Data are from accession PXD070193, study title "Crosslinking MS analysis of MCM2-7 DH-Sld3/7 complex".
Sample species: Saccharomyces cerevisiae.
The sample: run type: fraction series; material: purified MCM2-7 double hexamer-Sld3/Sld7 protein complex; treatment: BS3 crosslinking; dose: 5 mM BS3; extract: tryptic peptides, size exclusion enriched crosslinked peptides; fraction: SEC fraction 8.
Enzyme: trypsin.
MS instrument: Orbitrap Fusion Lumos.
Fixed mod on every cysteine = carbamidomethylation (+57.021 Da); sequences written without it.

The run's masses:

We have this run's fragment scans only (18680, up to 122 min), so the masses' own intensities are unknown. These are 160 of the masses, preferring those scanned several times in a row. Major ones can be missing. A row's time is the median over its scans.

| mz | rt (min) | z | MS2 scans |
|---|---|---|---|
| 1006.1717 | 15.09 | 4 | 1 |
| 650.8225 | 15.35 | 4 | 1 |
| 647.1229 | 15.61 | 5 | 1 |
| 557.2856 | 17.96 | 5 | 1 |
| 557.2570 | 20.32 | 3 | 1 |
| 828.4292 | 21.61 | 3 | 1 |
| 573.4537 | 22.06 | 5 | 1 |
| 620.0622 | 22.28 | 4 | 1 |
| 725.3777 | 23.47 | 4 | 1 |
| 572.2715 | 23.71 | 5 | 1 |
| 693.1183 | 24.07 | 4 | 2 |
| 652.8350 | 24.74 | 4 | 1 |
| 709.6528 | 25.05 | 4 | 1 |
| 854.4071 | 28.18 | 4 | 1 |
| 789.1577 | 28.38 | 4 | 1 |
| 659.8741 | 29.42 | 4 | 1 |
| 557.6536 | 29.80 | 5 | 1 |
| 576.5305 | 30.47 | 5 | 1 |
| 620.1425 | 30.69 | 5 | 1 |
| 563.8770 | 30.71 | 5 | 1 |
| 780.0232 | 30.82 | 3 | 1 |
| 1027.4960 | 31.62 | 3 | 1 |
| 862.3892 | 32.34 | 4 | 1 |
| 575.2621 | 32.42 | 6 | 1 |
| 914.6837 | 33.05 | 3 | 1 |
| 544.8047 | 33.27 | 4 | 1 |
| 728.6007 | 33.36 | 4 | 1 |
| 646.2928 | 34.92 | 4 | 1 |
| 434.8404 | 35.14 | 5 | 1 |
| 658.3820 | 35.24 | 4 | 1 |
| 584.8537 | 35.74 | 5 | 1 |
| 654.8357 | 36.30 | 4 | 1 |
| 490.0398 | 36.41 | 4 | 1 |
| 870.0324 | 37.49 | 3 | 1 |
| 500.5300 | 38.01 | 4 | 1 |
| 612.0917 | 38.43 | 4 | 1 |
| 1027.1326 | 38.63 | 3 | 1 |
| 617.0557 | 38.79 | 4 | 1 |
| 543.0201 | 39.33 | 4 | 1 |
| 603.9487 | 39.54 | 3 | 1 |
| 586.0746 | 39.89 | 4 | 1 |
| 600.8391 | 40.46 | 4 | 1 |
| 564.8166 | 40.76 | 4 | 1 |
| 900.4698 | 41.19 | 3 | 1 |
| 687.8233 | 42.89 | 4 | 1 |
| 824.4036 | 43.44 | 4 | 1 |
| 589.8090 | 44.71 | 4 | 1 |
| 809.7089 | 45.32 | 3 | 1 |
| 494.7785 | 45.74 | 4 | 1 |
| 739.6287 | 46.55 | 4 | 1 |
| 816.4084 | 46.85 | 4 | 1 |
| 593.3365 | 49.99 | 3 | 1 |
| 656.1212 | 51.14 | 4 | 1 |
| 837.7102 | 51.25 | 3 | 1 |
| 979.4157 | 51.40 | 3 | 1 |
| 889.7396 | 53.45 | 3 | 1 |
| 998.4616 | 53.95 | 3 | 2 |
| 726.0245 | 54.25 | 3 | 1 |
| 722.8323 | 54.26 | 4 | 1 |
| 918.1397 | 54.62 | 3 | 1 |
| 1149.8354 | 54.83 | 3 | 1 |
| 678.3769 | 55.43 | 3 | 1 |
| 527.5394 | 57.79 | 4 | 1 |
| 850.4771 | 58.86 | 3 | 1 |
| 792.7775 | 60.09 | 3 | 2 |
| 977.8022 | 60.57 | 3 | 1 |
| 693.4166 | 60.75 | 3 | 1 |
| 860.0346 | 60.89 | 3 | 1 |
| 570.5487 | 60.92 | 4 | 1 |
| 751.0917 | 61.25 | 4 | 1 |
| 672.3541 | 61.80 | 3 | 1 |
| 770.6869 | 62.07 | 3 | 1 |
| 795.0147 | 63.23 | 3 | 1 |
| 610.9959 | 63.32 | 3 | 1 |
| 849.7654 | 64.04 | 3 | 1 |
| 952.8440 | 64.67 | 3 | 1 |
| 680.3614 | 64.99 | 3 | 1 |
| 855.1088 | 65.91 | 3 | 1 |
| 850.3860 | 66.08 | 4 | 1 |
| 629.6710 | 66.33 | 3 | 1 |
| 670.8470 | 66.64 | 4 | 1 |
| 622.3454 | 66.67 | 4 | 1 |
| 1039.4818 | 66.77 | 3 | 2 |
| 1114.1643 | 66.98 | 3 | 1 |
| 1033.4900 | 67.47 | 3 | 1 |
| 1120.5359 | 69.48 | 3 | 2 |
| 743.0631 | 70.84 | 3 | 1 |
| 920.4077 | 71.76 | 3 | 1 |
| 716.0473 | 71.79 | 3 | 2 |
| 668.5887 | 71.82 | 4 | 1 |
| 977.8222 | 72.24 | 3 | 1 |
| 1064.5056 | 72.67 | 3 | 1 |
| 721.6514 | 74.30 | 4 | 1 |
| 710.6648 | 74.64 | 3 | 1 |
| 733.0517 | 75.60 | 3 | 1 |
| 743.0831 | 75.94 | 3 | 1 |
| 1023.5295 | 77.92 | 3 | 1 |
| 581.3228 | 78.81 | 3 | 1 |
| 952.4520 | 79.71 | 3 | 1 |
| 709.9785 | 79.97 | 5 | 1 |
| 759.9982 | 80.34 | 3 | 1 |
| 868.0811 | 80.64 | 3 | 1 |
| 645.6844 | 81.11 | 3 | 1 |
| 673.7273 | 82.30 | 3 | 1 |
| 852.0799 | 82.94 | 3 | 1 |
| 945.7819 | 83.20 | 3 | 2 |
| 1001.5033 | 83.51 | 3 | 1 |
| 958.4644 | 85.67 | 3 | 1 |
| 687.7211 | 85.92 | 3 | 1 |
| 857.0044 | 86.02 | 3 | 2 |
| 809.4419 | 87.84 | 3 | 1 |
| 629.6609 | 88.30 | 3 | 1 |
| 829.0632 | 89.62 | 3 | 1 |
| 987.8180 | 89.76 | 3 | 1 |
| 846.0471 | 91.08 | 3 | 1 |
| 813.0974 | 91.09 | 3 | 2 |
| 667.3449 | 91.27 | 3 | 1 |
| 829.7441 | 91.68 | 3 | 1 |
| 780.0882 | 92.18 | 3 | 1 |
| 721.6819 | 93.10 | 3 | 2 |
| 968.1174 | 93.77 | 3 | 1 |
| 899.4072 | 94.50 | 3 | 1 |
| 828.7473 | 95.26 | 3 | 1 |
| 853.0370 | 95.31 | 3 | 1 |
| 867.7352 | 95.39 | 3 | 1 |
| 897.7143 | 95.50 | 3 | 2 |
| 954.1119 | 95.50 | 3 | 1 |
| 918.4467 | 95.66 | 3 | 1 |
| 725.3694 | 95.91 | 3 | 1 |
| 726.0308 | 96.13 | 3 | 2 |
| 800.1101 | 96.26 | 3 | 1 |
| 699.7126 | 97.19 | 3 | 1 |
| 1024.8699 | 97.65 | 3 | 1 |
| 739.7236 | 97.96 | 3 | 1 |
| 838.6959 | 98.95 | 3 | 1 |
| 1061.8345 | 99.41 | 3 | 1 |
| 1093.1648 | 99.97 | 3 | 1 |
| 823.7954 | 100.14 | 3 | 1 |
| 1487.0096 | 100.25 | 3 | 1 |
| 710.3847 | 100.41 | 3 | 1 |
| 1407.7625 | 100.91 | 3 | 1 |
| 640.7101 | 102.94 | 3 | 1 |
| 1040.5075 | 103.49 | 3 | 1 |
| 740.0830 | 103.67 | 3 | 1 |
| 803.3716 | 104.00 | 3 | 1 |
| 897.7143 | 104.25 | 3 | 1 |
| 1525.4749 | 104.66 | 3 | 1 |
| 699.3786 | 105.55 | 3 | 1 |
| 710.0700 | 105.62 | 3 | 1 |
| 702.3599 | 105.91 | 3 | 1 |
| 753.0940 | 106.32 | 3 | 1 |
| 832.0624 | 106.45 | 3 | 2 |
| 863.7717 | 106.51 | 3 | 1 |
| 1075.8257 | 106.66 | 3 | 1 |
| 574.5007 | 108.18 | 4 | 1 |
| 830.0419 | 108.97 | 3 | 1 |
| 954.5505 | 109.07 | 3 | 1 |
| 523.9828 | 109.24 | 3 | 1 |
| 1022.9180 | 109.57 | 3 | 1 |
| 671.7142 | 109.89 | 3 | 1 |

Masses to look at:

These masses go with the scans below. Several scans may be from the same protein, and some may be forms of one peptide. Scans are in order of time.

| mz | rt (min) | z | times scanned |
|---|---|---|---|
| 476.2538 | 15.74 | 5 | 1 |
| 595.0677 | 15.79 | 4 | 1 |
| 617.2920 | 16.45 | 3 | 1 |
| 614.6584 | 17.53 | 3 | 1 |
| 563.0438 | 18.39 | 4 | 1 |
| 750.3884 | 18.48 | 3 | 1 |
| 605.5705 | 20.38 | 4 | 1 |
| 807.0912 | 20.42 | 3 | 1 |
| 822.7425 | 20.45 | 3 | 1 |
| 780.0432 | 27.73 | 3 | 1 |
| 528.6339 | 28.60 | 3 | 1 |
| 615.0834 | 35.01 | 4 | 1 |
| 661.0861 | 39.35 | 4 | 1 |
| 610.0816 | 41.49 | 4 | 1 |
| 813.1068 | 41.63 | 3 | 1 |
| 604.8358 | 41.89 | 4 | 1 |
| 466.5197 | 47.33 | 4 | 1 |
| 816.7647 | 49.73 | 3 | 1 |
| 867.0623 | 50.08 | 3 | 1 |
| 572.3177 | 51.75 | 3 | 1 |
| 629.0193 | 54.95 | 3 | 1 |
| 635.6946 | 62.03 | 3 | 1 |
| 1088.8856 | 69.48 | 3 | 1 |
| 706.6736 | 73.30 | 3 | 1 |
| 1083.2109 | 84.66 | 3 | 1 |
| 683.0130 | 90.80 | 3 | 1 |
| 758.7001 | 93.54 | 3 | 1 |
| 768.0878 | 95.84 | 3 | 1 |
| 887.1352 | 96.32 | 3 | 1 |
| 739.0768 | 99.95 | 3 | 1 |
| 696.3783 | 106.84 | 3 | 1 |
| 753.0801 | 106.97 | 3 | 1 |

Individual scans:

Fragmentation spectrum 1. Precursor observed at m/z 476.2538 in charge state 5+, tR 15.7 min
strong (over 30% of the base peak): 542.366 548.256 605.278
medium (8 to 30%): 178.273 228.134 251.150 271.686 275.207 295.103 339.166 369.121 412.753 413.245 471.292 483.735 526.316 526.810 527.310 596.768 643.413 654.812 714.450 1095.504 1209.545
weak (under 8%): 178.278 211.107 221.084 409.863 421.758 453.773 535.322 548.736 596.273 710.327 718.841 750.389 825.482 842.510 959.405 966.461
First choice: LHERVDSEENVQVQATPAVKK - secure, 99%
Explained peaks: b10^2 (605.278) | b9^2 (548.256) | y5 (542.366) | y7 (714.450) | b8^2 (483.735) | y8-H2O^2 (412.753) | b11^2 (654.812) | y9^2 (471.292) | b9 (1095.504) | y10-NH3^2 M+1 (527.310) | y6 (643.413) | y10-NH3^2 (526.810) | int. VQ (228.134) | b2 (251.150) | y5^2 (271.686) | b10 (1209.545) | b10-NH3^2 (596.768) | y8-NH3^2 (413.245) | y10-H2O^2 (526.316) | y2 (275.207) | b12^2 (718.841) | y8^2 (421.758) | y8 (842.510) | y8-NH3 (825.482) | b10-H2O^2 (596.273) | b12-NH3^2 (710.327) | b6 (750.389) | y10^2 (535.322) | b8 (966.461)

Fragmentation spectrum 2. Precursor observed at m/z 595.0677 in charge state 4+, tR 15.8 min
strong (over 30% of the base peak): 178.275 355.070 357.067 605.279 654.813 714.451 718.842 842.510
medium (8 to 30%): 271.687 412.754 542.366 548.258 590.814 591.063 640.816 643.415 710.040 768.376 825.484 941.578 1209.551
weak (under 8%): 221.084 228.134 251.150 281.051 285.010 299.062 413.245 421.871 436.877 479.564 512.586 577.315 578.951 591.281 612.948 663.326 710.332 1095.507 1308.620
Same neutral mass as scan 1, in a different charge state and at about the same time. Recurring here: scan 1's b10^2, b11^2, b12^2, y5, y5^2, y6, y7 and y8.
First choice: LHERVDSEENVQVQATPAVKK - probable, 90%
Explained peaks: b10^2 (605.279) | b12^2 (718.842) | b11^2 (654.813) | y8 (842.510) | y7 (714.451) | y5 (542.366) | y9 (941.578) | b9^2 (548.258) | y6 (643.415) | y8-NH3 (825.484) | p-NH3^4 M+1 (591.063) | b13^2 (768.376) | y5^2 (271.687) | b10 (1209.551) | y8-H2O^2 (412.754) | p-NH3^4 (590.814) | b2 (251.150) | int. VQ (228.134) | b12^3 (479.564) | b11^3 (436.877) | b13^3 (512.586) | b15^3 (578.951) | b9 (1095.507) | b11 (1308.620) | y8-NH3^2 (413.245) | b12-NH3^2 (710.332)

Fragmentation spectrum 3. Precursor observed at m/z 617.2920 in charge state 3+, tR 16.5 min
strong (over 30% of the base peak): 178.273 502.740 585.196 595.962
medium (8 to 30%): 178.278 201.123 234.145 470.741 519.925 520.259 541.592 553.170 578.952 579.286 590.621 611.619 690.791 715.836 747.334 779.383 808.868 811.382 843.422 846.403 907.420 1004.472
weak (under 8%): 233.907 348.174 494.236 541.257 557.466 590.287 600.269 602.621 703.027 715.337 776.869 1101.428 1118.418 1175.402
First choice: DLKLDM[Oxidation]NPPDM[Oxidation]KGESK - secure, 99%
Explained peaks: y9^2 (502.740) | p-CH4SO^3 (595.962) | b7 (846.403) | a2 (201.123) | y2 (234.145) | y8 (907.420) | y15^3 M+1 (579.286) | p-NH3^3 (611.619) | y14^2 (811.382) | y13^2 (747.334) | y15^3 (578.952) | y9 (1004.472) | y8-CH4SO (843.422) | y14^3 M+1 (541.592) | b14^2 (808.868) | y9-CH4SO^2 (470.741) | y12^2 (690.791) | b12^2 (715.836) | y14-CH4SO^2 (779.383) | y14^3 (541.257) | y6^2 (348.174) | b6-NH3 (715.337)

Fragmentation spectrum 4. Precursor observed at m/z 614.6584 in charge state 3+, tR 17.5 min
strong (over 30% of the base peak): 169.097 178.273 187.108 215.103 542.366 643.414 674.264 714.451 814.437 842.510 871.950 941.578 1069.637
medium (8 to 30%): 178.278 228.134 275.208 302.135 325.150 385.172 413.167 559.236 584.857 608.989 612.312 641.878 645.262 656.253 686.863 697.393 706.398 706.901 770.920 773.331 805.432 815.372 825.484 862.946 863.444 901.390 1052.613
Against scan 1, the neutral mass is about 535.28 Da lighter. The peaks in common include scan 1's y2, y5, y6, y7 and y8. Moved by the same mass: scan 1's b6 to 215.103 (b2 here), b10 to 674.264 (b6 here).
First choice: VDSEENVQVQATPAVKK - secure, 99%
Explained peaks: y15^2 (814.437) | y16^2 (871.950) | y5 (542.366) | y8 (842.510) | y7 (714.451) | b2 (215.103) | y10 (1069.637) | y9 (941.578) | b6 (674.264) | a2 (187.108) | int. PA (169.097) | y6 (643.414) | y8-NH3 (825.484) | y13^2 M+1 (706.901) | b8 (901.390) | y14^2 (770.920) | y13^2 (706.398) | y12^2 (641.878) | y16-NH3^2 (863.444) | y2 (275.208) | y10-NH3 (1052.613) | b7 (773.331) | int. VQ (228.134) | y15-H2O^2 (805.432) | b3 (302.135) | y16-H2O^2 (862.946) | b6-H2O (656.253) | p-NH3^3 (608.989) | y11^2 (584.857) | b4-H2O (413.167) | y13-H2O^2 (697.393)

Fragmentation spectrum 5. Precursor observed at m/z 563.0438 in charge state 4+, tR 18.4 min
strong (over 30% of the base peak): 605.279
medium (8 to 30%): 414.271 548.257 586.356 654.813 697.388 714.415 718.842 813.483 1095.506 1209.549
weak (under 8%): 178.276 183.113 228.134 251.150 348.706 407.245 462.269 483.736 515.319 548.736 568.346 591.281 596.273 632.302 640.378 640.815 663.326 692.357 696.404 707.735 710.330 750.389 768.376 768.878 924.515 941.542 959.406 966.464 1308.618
Relative to scan 1, this peptide measures about 128.09 Da lighter. Recurring here: that scan's b8, b8^2, b9, b9^2, b10, b10^2, b11^2 and b12^2. Moved by the same mass, divided by the ion's charge: that scan's y5 to 414.271 (y4 here), y6 to 515.319 (y5 here), y7 to 586.356 (y6 here), y8 to 714.415 (y7 here), y9^2 to 407.245 (y8^2 here).
First choice: LHERVDSEENVQVQATPAVK - secure, 99%
Explained peaks: b10^2 (605.279) | b11^2 (654.813) | y7 (714.415) | y8 (813.483) | y6 (586.356) | b9^2 (548.257) | b12^2 (718.842) | y4 (414.271) | y7-NH3 (697.388) | b9 (1095.506) | b10 (1209.549) | y5 (515.319) | b8^2 (483.736) | y7-H2O^2 (348.706) | b11 (1308.618) | b10-H2O^2 (596.273) | y7-H2O (696.404) | int. VQ (228.134) | b2 (251.150) | b12-NH3^2 (710.330) | y9-NH3 (924.515) | y9 (941.542) | b13^2 M+1 (768.878) | y8^2 (407.245) | b6 (750.389) | b8 (966.464) | b13^2 (768.376) | y6-H2O (568.346) | y9-H2O^2 (462.269)

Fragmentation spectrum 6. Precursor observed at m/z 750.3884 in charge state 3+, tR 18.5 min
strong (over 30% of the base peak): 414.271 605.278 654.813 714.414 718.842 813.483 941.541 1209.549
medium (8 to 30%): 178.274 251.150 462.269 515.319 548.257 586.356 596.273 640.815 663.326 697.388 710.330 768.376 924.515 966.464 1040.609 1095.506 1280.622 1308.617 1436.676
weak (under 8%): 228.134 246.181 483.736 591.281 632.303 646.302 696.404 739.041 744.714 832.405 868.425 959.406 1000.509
The same neutral mass as scan 5, at another charge and at about the same time. The peaks in common include scan 5's b12^2, b13^2, y4, y5, y6, y7, y8 and y9.
First choice: LHERVDSEENVQVQATPAVK - secure, 99%
Explained peaks: b10^2 (605.278) | y8 (813.483) | y7 (714.414) | y9 (941.541) | b11^2 (654.813) | y4 (414.271) | b12^2 (718.842) | b10 (1209.549) | b9^2 (548.257) | b11 (1308.617) | y6 (586.356) | b9 (1095.506) | b13^2 (768.376) | b12-NH3^2 (710.330) | y5 (515.319) | y9-NH3 (924.515) | y7-NH3 (697.388) | a11 (1280.622) | b8 (966.464) | b2 (251.150) | y9-H2O^2 (462.269) | y10 (1040.609) | b12 (1436.676) | b10-H2O^2 (596.273) | b8^2 (483.736) | int. VQ (228.134) | p-NH3^3 (744.714) | y7-H2O (696.404) | b14^2 (832.405) | y2 (246.181) | b11-NH3^2 (646.302)

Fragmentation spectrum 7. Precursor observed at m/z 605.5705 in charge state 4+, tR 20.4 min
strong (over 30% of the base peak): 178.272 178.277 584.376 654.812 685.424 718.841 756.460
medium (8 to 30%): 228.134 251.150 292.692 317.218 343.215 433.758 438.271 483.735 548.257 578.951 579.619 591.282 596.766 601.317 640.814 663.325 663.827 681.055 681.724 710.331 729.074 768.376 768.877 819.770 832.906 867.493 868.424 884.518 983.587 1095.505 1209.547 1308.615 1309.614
Against scan 2, the neutral mass is about 42.01 Da heavier. Recurring here: scan 2's b9, b9^2, b10, b11, b11^2, b12^2, b13^2 and b15^3. Shifted by that mass, divided by the ion's charge: that scan's y5 to 584.376, y5^2 to 292.692, y6 to 685.424, y7 to 756.460, y8 to 884.518.
First choice: LHERVDSEENVQVQATPAVK[Acetyl]K - probable, 90%
Explained peaks: y5 (584.376) | b12^2 (718.841) | b11^2 (654.812) | y7 (756.460) | y6 (685.424) | y8 (884.518) | b9^2 (548.257) | b13^2 M+1 (768.877) | y5^2 (292.692) | y9 (983.587) | y8-NH3 (867.493) | b13^2 (768.376) | b10 (1209.547) | b9 (1095.505) | y2 (317.218) | int. VQ (228.134) | p-NH3^4 (601.317) | b12-NH3^2 (710.331) | b11 M+1 (1309.614) | b8^2 (483.735) | b15^3 (578.951) | b2 (251.150) | b11 (1308.615) | y8-H2O^2 (433.758) | y6^2 (343.215) | b10-NH3^2 (596.766) | int. PAVK[Acetyl] (438.271)

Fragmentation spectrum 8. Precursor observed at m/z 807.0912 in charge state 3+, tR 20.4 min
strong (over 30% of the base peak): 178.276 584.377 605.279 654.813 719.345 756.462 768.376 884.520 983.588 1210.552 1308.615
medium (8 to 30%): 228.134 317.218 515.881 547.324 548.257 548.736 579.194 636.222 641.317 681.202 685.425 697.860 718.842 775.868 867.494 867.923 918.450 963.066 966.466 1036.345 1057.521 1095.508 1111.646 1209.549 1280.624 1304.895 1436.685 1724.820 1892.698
The same neutral mass as scan 7, at another charge and at about the same time. Recurring here: that scan's b12^2, b13^2, y2, y5, y6, y7, y8 and y9.
First choice: LHERVDSEENVQVQATPAVK[Acetyl]K - probable, 90%
Explained peaks: b10^2 (605.279) | y5 (584.377) | y9 (983.588) | y8 (884.520) | b11^2 (654.813) | b12^2 M+1 (719.345) | y7 (756.462) | b11 (1308.615) | b10 M+1 (1210.552) | b13^2 (768.376) | b12^2 (718.842) | b9 (1095.508) | b10 (1209.549) | y6 (685.425) | y2 (317.218) | b15^2 (867.923) | b12 (1436.685) | b9^2 (548.257) | b16^2 (918.450) | y8-NH3 (867.494) | y10-H2O^2 (547.324) | y10 (1111.646) | a11 (1280.624) | b8 (966.466) | int. VQ (228.134)

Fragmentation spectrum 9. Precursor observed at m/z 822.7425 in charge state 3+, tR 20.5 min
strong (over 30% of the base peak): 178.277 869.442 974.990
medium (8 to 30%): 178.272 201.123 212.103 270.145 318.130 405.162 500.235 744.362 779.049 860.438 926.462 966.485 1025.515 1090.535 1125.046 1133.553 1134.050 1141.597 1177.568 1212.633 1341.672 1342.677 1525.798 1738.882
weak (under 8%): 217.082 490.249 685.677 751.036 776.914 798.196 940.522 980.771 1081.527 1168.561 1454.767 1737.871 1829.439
First choice: LSSETPNPDAIEASNGTIQEHKK - secure, 99%
Explained peaks: y18^2 (974.990) | y16^2 (869.442) | y21^2 M+1 (1134.050) | y19^2 (1025.515) | y21^2 (1133.553) | y18-NH3^2 (966.485) | b2 (201.123) | int. SET (318.130) | b3-H2O (270.145) | y14 (1525.798) | y10 (1141.597) | b5-H2O (500.235) | y17^2 (926.462) | y11 (1212.633) | y16 M+1 (1738.882) | int. PN (212.103) | int. SSET (405.162) | y12 M+1 (1342.677) | y12 (1341.672) | y16-H2O^2 (860.438) | y21-NH3^2 (1125.046) | y13 (1454.767) | y8 (940.522) | int. SE (217.082) | y22-NH3^2 (1168.561) | y16 (1737.871) | y20-NH3^2 (1081.527)

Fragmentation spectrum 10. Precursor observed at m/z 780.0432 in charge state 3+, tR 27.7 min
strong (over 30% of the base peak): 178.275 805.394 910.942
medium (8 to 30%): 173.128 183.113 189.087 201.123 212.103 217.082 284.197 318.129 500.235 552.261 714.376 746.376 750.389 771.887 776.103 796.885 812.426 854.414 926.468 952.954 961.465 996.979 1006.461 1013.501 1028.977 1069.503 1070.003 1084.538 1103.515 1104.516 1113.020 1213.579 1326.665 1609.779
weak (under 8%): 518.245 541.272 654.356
Compared with scan 9, the neutral mass is about 128.10 Da lighter. The peaks in common include that scan's b2. Moved by the same mass: that scan's y8 to 812.426 (y7 here), y10 to 1013.501 (y9 here), y11 to 1084.538 (y10 here), y12 to 1213.579 (y11 here), y13 to 1326.665 (y12 here).
First choice: LSSETPNPDAIEASNGTIQEHK - secure, 99%
Explained peaks: y17^2 (910.942) | y15^2 (805.394) | y20^2 M+1 (1070.003) | y10 (1084.538) | y11 (1213.579) | y18^2 (961.465) | y9 (1013.501) | y20^2 (1069.503) | int. PN (212.103) | int. SE (217.082) | y8 (926.468) | b2 (201.123) | int. SET (318.129) | a2 (173.128) | y7 (812.426) | y21^2 (1113.020) | b5-H2O (500.235) | y15 (1609.779) | y18-NH3^2 (952.954) | y15-NH3^2 (796.885) | y21-NH3^2 (1104.516) | y12 (1326.665) | b2-H2O (183.113) | int. SE-CO (189.087) | y4 (541.272) | b5 (518.245) | y5 (654.356)

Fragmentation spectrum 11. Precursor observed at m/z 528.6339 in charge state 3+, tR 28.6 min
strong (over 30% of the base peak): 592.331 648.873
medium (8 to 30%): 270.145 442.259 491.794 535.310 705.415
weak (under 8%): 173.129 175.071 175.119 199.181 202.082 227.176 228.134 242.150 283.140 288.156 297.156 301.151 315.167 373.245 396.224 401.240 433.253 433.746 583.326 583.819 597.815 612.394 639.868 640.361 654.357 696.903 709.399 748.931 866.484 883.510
First choice: SSIINSVPSSPALRR - secure, 99%
Explained peaks: y11^2 (592.331) | y12^2 (648.873) | y8^2 (442.259) | y10^2 (535.310) | b3-H2O (270.145) | y13^2 (705.415) | y9^2 (491.794) | y8 (883.510) | b3 (288.156) | y12-NH3^2 (640.361) | y11-NH3^2 (583.819) | y8-NH3 (866.484) | int. II-CO (199.181) | y11-H2O^2 (583.326) | b2 (175.071) | y12-H2O^2 (639.868) | b4 (401.240) | y14^2 (748.931) | y8-NH3^2 (433.746) | y1 (175.119) | int. II (227.176) | a4 (373.245) | y13-NH3^2 (696.903) | int. INS (315.167) | int. INS-H2O (297.156) | y5 (612.394) | int. IN (228.134) | int. NSV (301.151) | int. NS (202.082) | int. NSV-H2O (283.140) | y8-H2O^2 (433.253)

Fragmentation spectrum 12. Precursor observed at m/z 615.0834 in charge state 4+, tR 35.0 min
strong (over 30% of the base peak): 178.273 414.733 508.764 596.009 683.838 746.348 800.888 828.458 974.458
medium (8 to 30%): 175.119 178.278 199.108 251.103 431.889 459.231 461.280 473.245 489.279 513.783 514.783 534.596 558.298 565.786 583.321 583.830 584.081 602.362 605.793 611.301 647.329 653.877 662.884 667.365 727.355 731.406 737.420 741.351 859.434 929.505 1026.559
First choice: VDANLFSRK[Acetyl]SIASPTPELLNSR - outside chance, 30%; else [Acetyl]-VDANLFSRKSIASPTPELLNSR - outside chance, 5%
Explained peaks, assuming the first: y7 (828.458) | y7^2 (414.733) | y9 (1026.559) | y6 (731.406) | y9^2 (513.783) | y4 (489.279) | y5 (602.362) | y8 (929.505) | y1 (175.119)

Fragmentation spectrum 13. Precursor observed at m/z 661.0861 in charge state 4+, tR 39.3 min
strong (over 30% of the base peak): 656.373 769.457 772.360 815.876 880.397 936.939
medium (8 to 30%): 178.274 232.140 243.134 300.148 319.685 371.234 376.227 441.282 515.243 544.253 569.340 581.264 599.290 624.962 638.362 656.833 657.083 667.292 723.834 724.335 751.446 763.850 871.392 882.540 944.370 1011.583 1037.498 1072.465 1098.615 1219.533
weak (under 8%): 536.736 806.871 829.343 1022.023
First choice: KAQLQSIIESPLNFKDDDTHEGR - secure, 99%
Explained peaks: y13^2 (772.360) | y15^2 (880.397) | y14^2 (815.876) | b7 (769.457) | y16^2 (936.939) | b6 (656.373) | y13^3 (515.243) | y11^2 (667.292) | y15-H2O^2 (871.392) | b8 (882.540) | b6-H2O (638.362) | y14^3 (544.253) | y8 (944.370) | y5^2 (300.148) | b9 (1011.583) | y9 (1072.465) | y12^2 M+1 (724.335) | y5 (599.290) | p-NH3^4 (656.833) | y12^2 (723.834) | b5 (569.340) | p-NH3^4 M+1 (657.083) | y10 (1219.533) | b10 (1098.615) | b6-H2O^2 (319.685) | b7-H2O (751.446) | int. IE (243.134) | b4 (441.282) | y13-NH3^2 (763.850) | b7-H2O^2 (376.227) | y16^3 (624.962) | y2 (232.140) | y9^2 (536.736) | b18^2 (1022.023) | y14-H2O^2 (806.871) | y7 (829.343)

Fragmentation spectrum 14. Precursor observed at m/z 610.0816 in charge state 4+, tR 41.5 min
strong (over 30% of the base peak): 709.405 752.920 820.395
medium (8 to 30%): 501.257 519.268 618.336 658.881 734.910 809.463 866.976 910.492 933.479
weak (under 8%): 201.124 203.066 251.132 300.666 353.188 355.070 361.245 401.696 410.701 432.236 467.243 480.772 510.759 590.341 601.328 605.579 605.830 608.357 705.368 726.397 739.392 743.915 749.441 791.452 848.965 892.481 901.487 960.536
First choice: RQFSVSDLSTTRVPNSSTITLK - secure, 99%
Explained peaks: y14^2 (752.920) | b7 (820.395) | y13^2 (709.405) | b5 (618.336) | y12^2 (658.881) | b4 (519.268) | y15^2 (809.463) | y17^2 (910.492) | y16^2 (866.976) | b4-H2O (501.257) | b8 (933.479) | y14-H2O^2 (743.915) | b6 (705.368) | a5 (590.341) | y9 (960.536) | int. SD (203.066) | b3 (432.236) | b9^2 (510.759) | int. LS (201.124) | y3 (361.245) | b7^2 (410.701) | b4-H2O^2 (251.132) | b7-H2O^2 (401.696) | b5-H2O^2 (300.666) | y17-H2O^2 (901.487) | y9^2 (480.772) | y11^2 (608.357) | b13^2 (739.392) | p-NH3^4 (605.830) | y7 (749.441) | b6^2 (353.188) | p-H2O^4 (605.579) | b8^2 (467.243)

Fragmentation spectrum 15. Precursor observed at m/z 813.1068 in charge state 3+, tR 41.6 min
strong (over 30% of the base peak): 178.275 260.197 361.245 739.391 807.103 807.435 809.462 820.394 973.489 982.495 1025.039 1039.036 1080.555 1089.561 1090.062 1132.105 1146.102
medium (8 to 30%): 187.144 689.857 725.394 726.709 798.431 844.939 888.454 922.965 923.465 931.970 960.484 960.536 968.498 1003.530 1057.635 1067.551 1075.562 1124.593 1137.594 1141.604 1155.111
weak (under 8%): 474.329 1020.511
Same neutral mass as scan 14, in a different charge state and at about the same time. The peaks in common include that scan's b7, b13^2, y3, y9 and y15^2.
First choice: RQFSVSDLSTTRVPNSSTITLK - secure, 99%
Explained peaks: b20^2 M+1 (1090.062) | b7 (820.394) | b18^2 (982.495) | p-NH3^3 (807.435) | b20^2 (1089.561) | y15^2 (809.462) | b13^2 (739.391) | b19^2 (1039.036) | b21^2 (1146.102) | b20-H2O^2 (1080.555) | p-H2O^3 (807.103) | y3 (361.245) | y21-H2O^2 (1132.105) | y2 (260.197) | b18-H2O^2 (973.489) | b12^2 (689.857) | y9 (960.536) | b17^2 (931.970) | b16^2 (888.454) | b17-NH3^2 (923.465) | b15^2 (844.939) | b17-H2O^2 (922.965) | b21-NH3^2 (1137.594) | y4 (474.329) | b9 (1020.511)

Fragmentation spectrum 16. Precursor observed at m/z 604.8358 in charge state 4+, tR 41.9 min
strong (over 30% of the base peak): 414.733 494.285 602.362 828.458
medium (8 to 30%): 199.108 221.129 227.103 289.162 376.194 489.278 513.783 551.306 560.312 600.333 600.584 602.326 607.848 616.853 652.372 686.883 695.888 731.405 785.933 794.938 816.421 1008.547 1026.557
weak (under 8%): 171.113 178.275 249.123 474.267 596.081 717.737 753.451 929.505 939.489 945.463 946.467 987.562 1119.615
First choice: VDANLFSRKSIASPTPELLNSR with an M+1 precursor - probable, 85%
Explained peaks: y7 (828.458) | y7^2 (414.733) | y5 (602.362) | y4 (489.278) | y6 (731.405) | y9 (1026.557) | int. PT (199.108) | y3 (376.194) | int. PE (227.103) | y9^2 (513.783) | y8 (929.505) | int. PT-CO (171.113)

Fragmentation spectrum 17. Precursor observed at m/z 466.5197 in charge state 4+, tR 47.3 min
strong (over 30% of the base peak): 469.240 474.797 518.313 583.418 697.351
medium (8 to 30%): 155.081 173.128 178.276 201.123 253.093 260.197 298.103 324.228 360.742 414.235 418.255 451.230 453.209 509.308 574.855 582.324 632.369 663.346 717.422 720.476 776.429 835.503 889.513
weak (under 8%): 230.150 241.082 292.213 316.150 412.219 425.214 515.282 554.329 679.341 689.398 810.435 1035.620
First choice: EATKGLDLSLDHPLIIK - secure, 99%
Explained peaks: y9^2 (518.313) | b7-H2O (697.351) | y5 (583.418) | b5-H2O (469.240) | y8^2 (474.797) | y7^2 (418.255) | int. LS (201.123) | int. LS-CO (173.128) | y10^2 (574.855) | b6-H2O (582.324) | y7 (835.503) | y6^2 (360.742) | y2 (260.197) | y6 (720.476) | y11^2 (632.369) | y13^2 (717.422) | int. KGLD (414.235) | y9-H2O^2 (509.308) | int. DH (253.093) | int. SLDH (453.209) | int. PLI (324.228) | y5^2 (292.213) | y9 (1035.620) | int. TK (230.150) | int. DLS (316.150) | b4-H2O (412.219) | b8-H2O (810.435)

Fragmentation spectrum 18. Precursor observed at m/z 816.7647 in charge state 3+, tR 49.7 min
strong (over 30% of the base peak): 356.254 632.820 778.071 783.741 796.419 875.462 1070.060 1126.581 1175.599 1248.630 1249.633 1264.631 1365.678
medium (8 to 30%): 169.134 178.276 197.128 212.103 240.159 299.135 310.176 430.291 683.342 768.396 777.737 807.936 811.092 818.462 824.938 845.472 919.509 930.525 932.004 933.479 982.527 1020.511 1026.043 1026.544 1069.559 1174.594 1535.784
First choice: VPNSSTITLK[Acetyl]TPFSHSTINAYK - probable, 90%
Explained peaks: y11 (1264.631) | y21^3 (783.741) | y11^2 (632.820) | y15^2 (875.462) | y12 (1365.678) | b20^2 (1070.060) | y20^2 (1126.581) | y7 (796.419) | int. PN (212.103) | y19^2 (1069.559) | y9 (1020.511) | y12^2 (683.342) | y18^2 M+1 (1026.544) | y16^2 (932.004) | y17^2 (982.527) | y13^2 (768.396) | p-NH3^3 (811.092) | y2 (310.176) | y8 (933.479) | int. PNS (299.135) | y13 (1535.784) | y14^2 (824.938) | y18^2 (1026.043) | b2 (197.128) | a2 (169.134)

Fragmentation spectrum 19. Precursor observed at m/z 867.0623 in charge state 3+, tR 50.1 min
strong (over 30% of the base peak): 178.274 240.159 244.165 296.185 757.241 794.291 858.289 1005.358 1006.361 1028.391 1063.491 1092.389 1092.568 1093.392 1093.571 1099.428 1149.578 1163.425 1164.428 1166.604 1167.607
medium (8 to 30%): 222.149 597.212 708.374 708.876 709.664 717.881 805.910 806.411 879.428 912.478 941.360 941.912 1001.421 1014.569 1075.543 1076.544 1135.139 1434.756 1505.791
First choice: LDMNPPDMKGESK[Acetyl]INDYYSDPK - outside chance, 25%; else LDMNPPDMK[Acetyl]GESKINDYYSDPK - outside chance, 15%
Explained peaks, assuming the first: y18^2 (1063.491) | y2 (244.165) | y8 (1001.421)

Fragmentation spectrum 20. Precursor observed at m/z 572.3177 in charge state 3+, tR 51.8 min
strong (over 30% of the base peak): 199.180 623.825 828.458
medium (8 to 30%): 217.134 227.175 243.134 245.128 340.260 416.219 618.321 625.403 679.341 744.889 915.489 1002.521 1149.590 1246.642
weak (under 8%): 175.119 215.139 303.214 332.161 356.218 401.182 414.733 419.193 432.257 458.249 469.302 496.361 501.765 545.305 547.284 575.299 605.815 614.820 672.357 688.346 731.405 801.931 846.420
First choice: LLLEPFSSPIADEKR - secure, 99%
Explained peaks: y11^2 (623.825) | a2 (199.180) | y7 (828.458) | b2 (227.175) | y9 (1002.521) | y12-H2O^2 (679.341) | y13^2 (744.889) | y8 (915.489) | int. PF-CO (217.134) | y5 (618.321) | int. LE (243.134) | y11 (1246.642) | int. PF (245.128) | y10 (1149.590) | b3 (340.260) | y12^2 (688.346) | y7^2 (414.733) | int. LE-CO (215.139) | y11-H2O^2 (614.820) | y10^2 (575.299) | int. PFS (332.161) | y9^2 (501.765) | y2 (303.214) | int. LLE (356.218) | y3 (432.257) | b4 (469.302) | int. PFSS (419.193) | y4 (547.284) | y6 (731.405) | y8^2 (458.249) | y1 (175.119)

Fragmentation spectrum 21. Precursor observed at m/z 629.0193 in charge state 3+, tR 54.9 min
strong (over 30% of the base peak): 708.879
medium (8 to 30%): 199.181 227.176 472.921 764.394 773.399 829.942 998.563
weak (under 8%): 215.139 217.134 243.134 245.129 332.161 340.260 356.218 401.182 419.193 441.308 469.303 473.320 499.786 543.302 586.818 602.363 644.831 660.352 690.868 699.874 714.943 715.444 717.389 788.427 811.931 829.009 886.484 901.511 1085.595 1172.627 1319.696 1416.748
Against scan 20, the neutral mass is about 170.10 Da heavier. Recurring here: that scan's b2, b3 and b4. Shifted by that mass: scan 20's y2 to 473.320 (y3 here), y3 to 602.363 (y4 here), y4 to 717.389 (y5 here), y5 to 788.427 (y6 here), y6 to 901.511 (y7 here).
First choice: LLLEPFSSPIADEK[Acetyl]RK - probable, 90%
Explained peaks: y12^2 (708.879) | y14^2 (829.942) | a2 (199.181) | b2 (227.176) | y8 (998.563) | y13-H2O^2 (764.394) | y13^2 (773.399) | y10 (1172.627) | y10^2 (586.818) | y11^2 (660.352) | int. LE (243.134) | b3 (340.260) | y9 (1085.595) | y6 (788.427) | y12-H2O^2 (699.874) | int. PF-CO (217.134) | y8^2 (499.786) | b4 (469.303) | int. LE-CO (215.139) | int. LLE (356.218) | y9^2 (543.302) | y15^2 (886.484) | y4 (602.363) | int. PF (245.129) | y5 (717.389) | int. PFSS (419.193) | y12 (1416.748) | int. PFS (332.161) | a4 (441.308) | y11 (1319.696) | y7 (901.511) | y3 (473.320)

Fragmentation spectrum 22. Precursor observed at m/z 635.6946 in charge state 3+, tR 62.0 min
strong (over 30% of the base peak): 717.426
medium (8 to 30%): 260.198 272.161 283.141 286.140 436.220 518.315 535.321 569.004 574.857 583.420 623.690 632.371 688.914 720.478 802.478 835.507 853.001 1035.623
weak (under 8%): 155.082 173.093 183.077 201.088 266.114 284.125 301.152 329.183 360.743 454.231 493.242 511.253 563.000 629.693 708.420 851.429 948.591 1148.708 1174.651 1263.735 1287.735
Against scan 17, the neutral mass is about 42.01 Da heavier. Recurring here: that scan's y6, y6^2, y7, y9, y9^2, y10^2, y11^2 and y13^2.
First choice: EATK[Acetyl]GLDLSLDHPLIIK - probable, 90%
Explained peaks: y13^2 (717.426) | y15^3 (569.004) | y11^2 (632.371) | y14^2 (802.478) | y5 (583.420) | y9 (1035.623) | y14^3 (535.321) | y10^2 (574.857) | y7 (835.507) | y12^2 (688.914) | y15^2 (853.001) | y6 (720.478) | y2 (260.198) | int. GLD (286.140) | y9^2 (518.315) | int. TK[Acetyl] (272.161) | a2 (173.093) | b5-H2O (511.253) | y8 (948.591) | b4-H2O (454.231) | y13-H2O^2 (708.420) | b3-H2O (284.125) | b2-H2O (183.077) | y11 (1263.735) | b2 (201.088) | p-H2O^3 (629.693) | y6^2 (360.743) | y10 (1148.708) | int. TK[Acetyl]G (329.183)

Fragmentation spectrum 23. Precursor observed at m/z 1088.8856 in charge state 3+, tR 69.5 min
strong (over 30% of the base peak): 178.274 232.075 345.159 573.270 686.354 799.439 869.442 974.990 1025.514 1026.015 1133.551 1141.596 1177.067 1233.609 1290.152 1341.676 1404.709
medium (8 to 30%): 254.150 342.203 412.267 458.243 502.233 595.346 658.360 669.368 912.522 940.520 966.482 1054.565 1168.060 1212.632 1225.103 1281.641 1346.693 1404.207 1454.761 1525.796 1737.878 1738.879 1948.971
Against scan 9, this peptide measures about 798.43 Da heavier. The peaks in common include that scan's y12, y13, y14, y16, y16^2, y18^2, y19^2 and y21^2.
First choice: ACILDILLSSETPNPDAIEASNGTIQEHKK - secure, 99%
Explained peaks: y18^2 (974.990) | y22^2 (1177.067) | y23^2 (1233.609) | y19^2 M+1 (1026.015) | y21^2 (1133.551) | b5 (573.270) | y24^2 (1290.152) | b6 (686.354) | b3 (345.159) | b7 (799.439) | b2 (232.075) | y12 (1341.676) | y19^2 (1025.514) | y16^2 (869.442) | y26^2 M+1 (1404.709) | y10 (1141.596) | y14 (1525.796) | y16 M+1 (1738.879) | y11 (1212.632) | int. ILD (342.203) | y16 (1737.878) | y18 (1948.971) | y26^2 (1404.207) | b8 (912.522) | y23-NH3^2 (1225.103) | y9 (1054.565) | y13 (1454.761) | b4 (458.243) | y22-H2O^2 (1168.060) | y3 (412.267) | int. CILD (502.233) | y25^2 (1346.693) | a6 (658.360) | y24-NH3^2 (1281.641) | y5 (669.368) | y18-NH3^2 (966.482) | y8 (940.520)

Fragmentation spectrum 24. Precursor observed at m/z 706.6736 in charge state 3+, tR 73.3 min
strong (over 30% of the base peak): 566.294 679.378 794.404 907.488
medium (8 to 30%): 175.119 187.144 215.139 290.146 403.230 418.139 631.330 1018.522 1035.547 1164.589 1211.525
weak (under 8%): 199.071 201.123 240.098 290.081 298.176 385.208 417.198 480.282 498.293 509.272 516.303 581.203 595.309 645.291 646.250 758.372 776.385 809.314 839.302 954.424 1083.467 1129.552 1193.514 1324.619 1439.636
First choice: ITTSLDYCEQLDLYLDR - secure, 99%
Explained peaks: y7 (907.488) | y4 (566.294) | y5 (679.378) | y3 (403.230) | y8 (1035.547) | y9 (1164.589) | b6 (631.330) | y1 (175.119) | y2 (290.146) | b10 (1211.525) | b2 (215.139) | int. CEQ (418.139) | a2 (187.144) | y8-NH3 (1018.522) | b11 (1324.619) | b4-H2O (385.208) | int. CE (290.081) | b7-H2O (776.385) | int. TSLD (417.198) | b3-H2O (298.176) | y8-H2O^2 (509.272) | b12 (1439.636) | b5-H2O (498.293) | b9 (1083.467) | b8 (954.424) | b5 (516.303) | int. SL (201.123) | b10-H2O (1193.514) | int. YCEQ (581.203)

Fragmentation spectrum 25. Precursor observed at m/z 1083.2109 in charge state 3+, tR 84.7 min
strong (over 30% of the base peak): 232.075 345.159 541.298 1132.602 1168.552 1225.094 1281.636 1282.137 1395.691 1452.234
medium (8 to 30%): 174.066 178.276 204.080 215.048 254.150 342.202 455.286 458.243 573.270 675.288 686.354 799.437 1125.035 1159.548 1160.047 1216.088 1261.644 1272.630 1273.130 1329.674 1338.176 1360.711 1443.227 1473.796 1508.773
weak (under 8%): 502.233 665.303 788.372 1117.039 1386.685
First choice: ACILDILLSSETPNPDAIEASN[Ammonia-loss]GTIQEHKK - outside chance, 20%; else ACILDILLSSETPN[Ammonia-loss]PDAIEASNGTIQEHKK - outside chance, 10%
Explained peaks, assuming the first: y24^2 M+1 (1282.137) | b2 (232.075) | b3 (345.159) | y22^2 (1168.552) | y23^2 (1225.094) | y24^2 (1281.636) | y27^2 (1452.234) | y26^2 (1395.691) | b5 (573.270) | y21^2 (1125.035) | y24-NH3^2 (1273.130) | b6 (686.354) | y25^2 (1338.176) | int. ILD (342.202) | b7 (799.437) | y22-NH3^2 (1160.047) | b4 (458.243) | y14 (1508.773) | y23-H2O^2 (1216.088) | y24-H2O^2 (1272.630) | y25-NH3^2 (1329.674) | y27-H2O^2 (1443.227) | y22-H2O^2 (1159.548) | a2 (204.080) | int. ILDI (455.286) | y26-H2O^2 (1386.685) | int. CILD (502.233)

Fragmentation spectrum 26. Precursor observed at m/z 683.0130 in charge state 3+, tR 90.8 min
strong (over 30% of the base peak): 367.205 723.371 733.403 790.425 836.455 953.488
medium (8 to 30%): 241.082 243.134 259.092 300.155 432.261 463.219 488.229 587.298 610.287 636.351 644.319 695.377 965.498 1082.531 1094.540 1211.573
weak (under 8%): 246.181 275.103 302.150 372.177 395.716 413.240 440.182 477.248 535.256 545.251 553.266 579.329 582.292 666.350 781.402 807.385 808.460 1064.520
First choice: K[Acetyl]EYFLLEEYGPGFWVK - favoured, 75%; else [Acetyl]-KEYFLLEEYGPGFWVK - outside chance, 10%
Explained peaks, assuming the first: y7 (790.425) | y6 (733.403) | y8 (953.488) | b5 (723.371) | b6 (836.455) | y6^2 (367.205) | b8 (1094.540) | b7 (965.498) | y9 (1082.531) | b4 (610.287) | y3 (432.261) | b3 (463.219) | int. EE (259.092) | y5 (636.351) | y10 (1211.573) | a5 (695.377) | b2 (300.155) | int. LE (243.134) | int. EE-H2O (241.082) | int. PGFWV (587.298) | int. PGFW (488.229) | y7^2 (395.716) | y9-H2O (1064.520) | int. EYF (440.182) | a4 (582.292) | y4 (579.329) | int. EYFL (553.266) | a6 (808.460) | y2 (246.181) | int. LEE (372.177) | y8^2 (477.248) | int. PGF (302.150)

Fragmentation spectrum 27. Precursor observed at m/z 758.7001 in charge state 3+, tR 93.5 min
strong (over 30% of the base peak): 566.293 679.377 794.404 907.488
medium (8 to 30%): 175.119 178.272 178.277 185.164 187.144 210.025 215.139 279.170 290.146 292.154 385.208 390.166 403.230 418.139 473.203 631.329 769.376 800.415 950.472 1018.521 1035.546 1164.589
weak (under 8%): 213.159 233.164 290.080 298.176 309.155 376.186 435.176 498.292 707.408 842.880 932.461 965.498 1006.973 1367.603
Relative to scan 24, the neutral mass is about 156.08 Da heavier. Recurring here: scan 24's y1, y2, y3, y4, y5, y7, y8 and y9.
First choice: RITTSLDYCEQLDLYLDR - probable, 90%
Explained peaks: y6 (794.404) | y7 (907.488) | y4 (566.293) | y5 (679.377) | y3 (403.230) | y8 (1035.546) | y1 (175.119) | y2 (290.146) | y9 (1164.589) | int. IT (215.139) | int. CEQ (418.139) | y8-NH3 (1018.521) | int. IT-CO (187.144) | int. CE (290.080)

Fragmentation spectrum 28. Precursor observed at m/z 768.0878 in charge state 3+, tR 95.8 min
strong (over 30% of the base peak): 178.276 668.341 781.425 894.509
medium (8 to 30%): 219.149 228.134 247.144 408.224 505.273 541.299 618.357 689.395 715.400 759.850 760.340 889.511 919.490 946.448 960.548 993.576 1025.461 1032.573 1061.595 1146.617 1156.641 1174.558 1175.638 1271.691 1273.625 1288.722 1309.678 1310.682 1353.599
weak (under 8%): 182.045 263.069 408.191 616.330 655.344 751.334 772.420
First choice: SKEASLVGFINYVLIPYFNK - secure, 99%
Explained peaks: y5 (668.341) | y7 (894.509) | y6 (781.425) | y8 (993.576) | b9 (919.490) | y3 (408.224) | b11 (1146.617) | b7 (715.400) | y9 (1156.641) | b12 M+1 (1310.682) | b12 (1309.678) | int. IN (228.134) | b10 (1032.573) | b12^2 (655.344) | b6 (616.330) | b8 (772.420) | int. PYF (408.191)

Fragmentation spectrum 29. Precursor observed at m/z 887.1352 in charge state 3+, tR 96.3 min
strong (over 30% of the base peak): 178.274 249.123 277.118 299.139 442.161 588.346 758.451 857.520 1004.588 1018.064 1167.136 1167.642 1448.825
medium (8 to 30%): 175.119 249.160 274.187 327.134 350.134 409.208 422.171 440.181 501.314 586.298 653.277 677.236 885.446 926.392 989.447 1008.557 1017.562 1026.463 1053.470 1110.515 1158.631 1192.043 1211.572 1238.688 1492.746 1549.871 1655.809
First choice: YYDALFSIHTPLAYFVK[Acetyl]SNLVR - probable, 90%
Explained peaks: y6 (758.451) | y9 (1167.642) | y12 (1448.825) | a2 (299.139) | y7 (857.520) | y5 (588.346) | y8 (1004.588) | b3 (442.161) | y20^2 (1167.136) | y17^2 M+1 (1018.064) | b13 (1492.746) | b9 (1110.515) | y10 (1238.688) | b2 (327.134) | y1 (175.119) | y17^2 (1017.562) | b10 (1211.572) | y13 (1549.871) | y2 (274.187) | b14 (1655.809) | y4 (501.314) | y20-NH3^2 (1158.631) | int. YDA (350.134) | y17-H2O^2 (1008.557)

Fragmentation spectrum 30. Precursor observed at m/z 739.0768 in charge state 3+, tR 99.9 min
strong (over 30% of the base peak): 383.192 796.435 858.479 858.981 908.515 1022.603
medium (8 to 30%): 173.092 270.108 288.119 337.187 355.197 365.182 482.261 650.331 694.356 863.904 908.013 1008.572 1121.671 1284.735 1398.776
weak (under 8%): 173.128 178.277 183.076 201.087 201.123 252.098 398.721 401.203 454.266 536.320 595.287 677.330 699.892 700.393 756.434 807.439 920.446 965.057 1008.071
First choice: EASLVGFINYVLIPYFNKK - secure, 99%
Explained peaks: y6 (796.435) | y14^2 M+1 (858.981) | y14^2 (858.479) | y8 (1022.603) | y15^2 M+1 (908.515) | b4-H2O (383.192) | y9 (1121.671) | y15^2 (908.013) | y11 (1398.776) | b3-H2O (270.108) | a2 (173.092) | y10 (1284.735) | y17^2 M+1 (1008.572) | b5-H2O (482.261) | int. PYFNK (650.331) | b3 (288.119) | int. SL-CO (173.128) | y17^2 (1008.071) | b2-H2O (183.076) | b4 (401.203) | y6^2 (398.721) | y11^2 M+1 (700.393) | int. SL (201.123) | b2 (201.087) | y12^2 (756.434) | y11^2 (699.892) | y4 (536.320)

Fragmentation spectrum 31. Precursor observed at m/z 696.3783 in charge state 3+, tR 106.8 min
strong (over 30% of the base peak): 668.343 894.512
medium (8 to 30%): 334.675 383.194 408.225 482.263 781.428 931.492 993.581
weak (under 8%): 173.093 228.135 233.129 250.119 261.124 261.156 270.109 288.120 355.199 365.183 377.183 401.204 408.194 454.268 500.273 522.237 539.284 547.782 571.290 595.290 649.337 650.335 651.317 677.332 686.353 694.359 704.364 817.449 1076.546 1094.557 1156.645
Compared with scan 30, the neutral mass is about 128.10 Da lighter. The peaks in common include that scan's b3 and b4. Moved by the same mass, divided by the ion's charge: scan 30's y4 to 408.225 (y3 here), y6 to 668.343 (y5 here), y6^2 to 334.675 (y5^2 here), y8 to 894.512 (y7 here), y9 to 993.581 (y8 here).
First choice: EASLVGFINYVLIPYFNK - secure, 99%
Explained peaks: y5 (668.343) | y7 (894.512) | y6 (781.428) | b4-H2O (383.194) | y8 (993.581) | y3 (408.225) | y5^2 (334.675) | b5-H2O (482.263) | b9 (931.492) | b10 (1094.557) | y2 (261.156) | b7-H2O (686.353) | int. PY (261.124) | b5 (500.273) | b7 (704.364) | b10-H2O (1076.546) | b3-H2O (270.109) | y4 (571.290) | int. PYF (408.194) | b6-H2O (539.284) | y5-NH3 (651.317) | int. PYFN (522.237) | b4 (401.204) | y9 (1156.645) | int. NYV (377.183) | int. IN (228.135) | b3 (288.120) | b8 (817.449) | int. PY-CO (233.129) | a2 (173.093)

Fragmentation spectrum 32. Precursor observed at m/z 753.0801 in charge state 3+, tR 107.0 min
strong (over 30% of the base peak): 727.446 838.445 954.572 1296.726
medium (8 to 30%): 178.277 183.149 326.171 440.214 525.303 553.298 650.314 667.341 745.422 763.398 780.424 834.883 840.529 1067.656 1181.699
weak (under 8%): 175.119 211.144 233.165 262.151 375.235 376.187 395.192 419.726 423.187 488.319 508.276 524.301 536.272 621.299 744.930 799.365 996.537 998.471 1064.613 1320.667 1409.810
First choice: EASLVGFINYVLIPYFNKK[Acetyl] - outside chance, 30%
Explained peaks: y6 (838.445) | y8-NH3^2 (524.301) | y6^2 (419.726) | y8 (1064.613)

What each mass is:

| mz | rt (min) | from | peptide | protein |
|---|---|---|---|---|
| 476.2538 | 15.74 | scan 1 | LHERVDSEENVQVQATPAVKK | SLD3 |
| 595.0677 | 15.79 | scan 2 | LHERVDSEENVQVQATPAVKK | SLD3 |
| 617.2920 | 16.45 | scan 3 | DLKLDM[Oxidation]NPPDM[Oxidation]KGESK | SLD3 |
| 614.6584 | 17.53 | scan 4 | VDSEENVQVQATPAVKK | SLD3 |
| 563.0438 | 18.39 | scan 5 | LHERVDSEENVQVQATPAVK | SLD3 |
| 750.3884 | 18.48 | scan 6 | LHERVDSEENVQVQATPAVK | SLD3 |
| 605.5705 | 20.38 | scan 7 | LHERVDSEENVQVQATPAVK[Acetyl]K | SLD3 |
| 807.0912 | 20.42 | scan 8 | LHERVDSEENVQVQATPAVK[Acetyl]K | SLD3 |
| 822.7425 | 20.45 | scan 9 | LSSETPNPDAIEASNGTIQEHKK | SLD3 |
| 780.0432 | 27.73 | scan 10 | LSSETPNPDAIEASNGTIQEHK | SLD3 |
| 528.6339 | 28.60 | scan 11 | SSIINSVPSSPALRR | SLD3 |
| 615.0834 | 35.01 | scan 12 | VDANLFSRK[Acetyl]SIASPTPELLNSR (only a guess) | SLD3, if the peptide is right |
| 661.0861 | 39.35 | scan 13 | KAQLQSIIESPLNFKDDDTHEGR | SLD3 |
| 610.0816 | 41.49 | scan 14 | RQFSVSDLSTTRVPNSSTITLK | SLD3 |
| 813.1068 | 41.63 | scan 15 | RQFSVSDLSTTRVPNSSTITLK | SLD3 |
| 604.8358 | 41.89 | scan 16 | VDANLFSRKSIASPTPELLNSR with an M+1 precursor | SLD3 |
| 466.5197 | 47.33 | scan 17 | EATKGLDLSLDHPLIIK | SLD3 |
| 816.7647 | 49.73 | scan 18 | VPNSSTITLK[Acetyl]TPFSHSTINAYK | SLD3 |
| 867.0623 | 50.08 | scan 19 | LDMNPPDMKGESK[Acetyl]INDYYSDPK (only a guess) | SLD3, if the peptide is right |
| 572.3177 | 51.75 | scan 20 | LLLEPFSSPIADEKR | SLD3 |
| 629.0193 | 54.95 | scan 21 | LLLEPFSSPIADEK[Acetyl]RK | SLD3 |
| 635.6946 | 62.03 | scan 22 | EATK[Acetyl]GLDLSLDHPLIIK | SLD3 |
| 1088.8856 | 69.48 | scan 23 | ACILDILLSSETPNPDAIEASNGTIQEHKK | SLD3 |
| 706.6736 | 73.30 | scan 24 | ITTSLDYCEQLDLYLDR | SLD3 |
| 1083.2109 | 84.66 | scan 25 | ACILDILLSSETPNPDAIEASN[Ammonia-loss]GTIQEHKK (only a guess) | SLD3, if the peptide is right |
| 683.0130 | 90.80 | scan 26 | K[Acetyl]EYFLLEEYGPGFWVK (site uncertain) | SLD3 |
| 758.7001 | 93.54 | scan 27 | RITTSLDYCEQLDLYLDR | SLD3 |
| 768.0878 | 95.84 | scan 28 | SKEASLVGFINYVLIPYFNK | SLD3 |
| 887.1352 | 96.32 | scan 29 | YYDALFSIHTPLAYFVK[Acetyl]SNLVR | SLD3 |
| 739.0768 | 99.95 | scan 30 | EASLVGFINYVLIPYFNKK | SLD3 |
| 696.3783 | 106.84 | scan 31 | EASLVGFINYVLIPYFNK | SLD3 |
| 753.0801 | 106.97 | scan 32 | EASLVGFINYVLIPYFNKK[Acetyl] (only a guess) | SLD3, if the peptide is right |

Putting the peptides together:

- Scans 1, 2, 3, 4, 5, 6, 7, 8, 9, 10, 11, 13, 14, 15, 16, 17, 18, 20, 21, 22, 23, 24, 26, 27, 28, 29, 30 and 31: 22 peptides of DNA replication regulator SLD3 (SLD3, P53135). These scans cover residues 12-28, 57-72, 134-149, 165-186, 226-241, 332-379, 385-405, 458-494, 531-564, 585-605 and 613-635 of its 668 residues. Scans 12, 19, 25 and 32 may belong here too.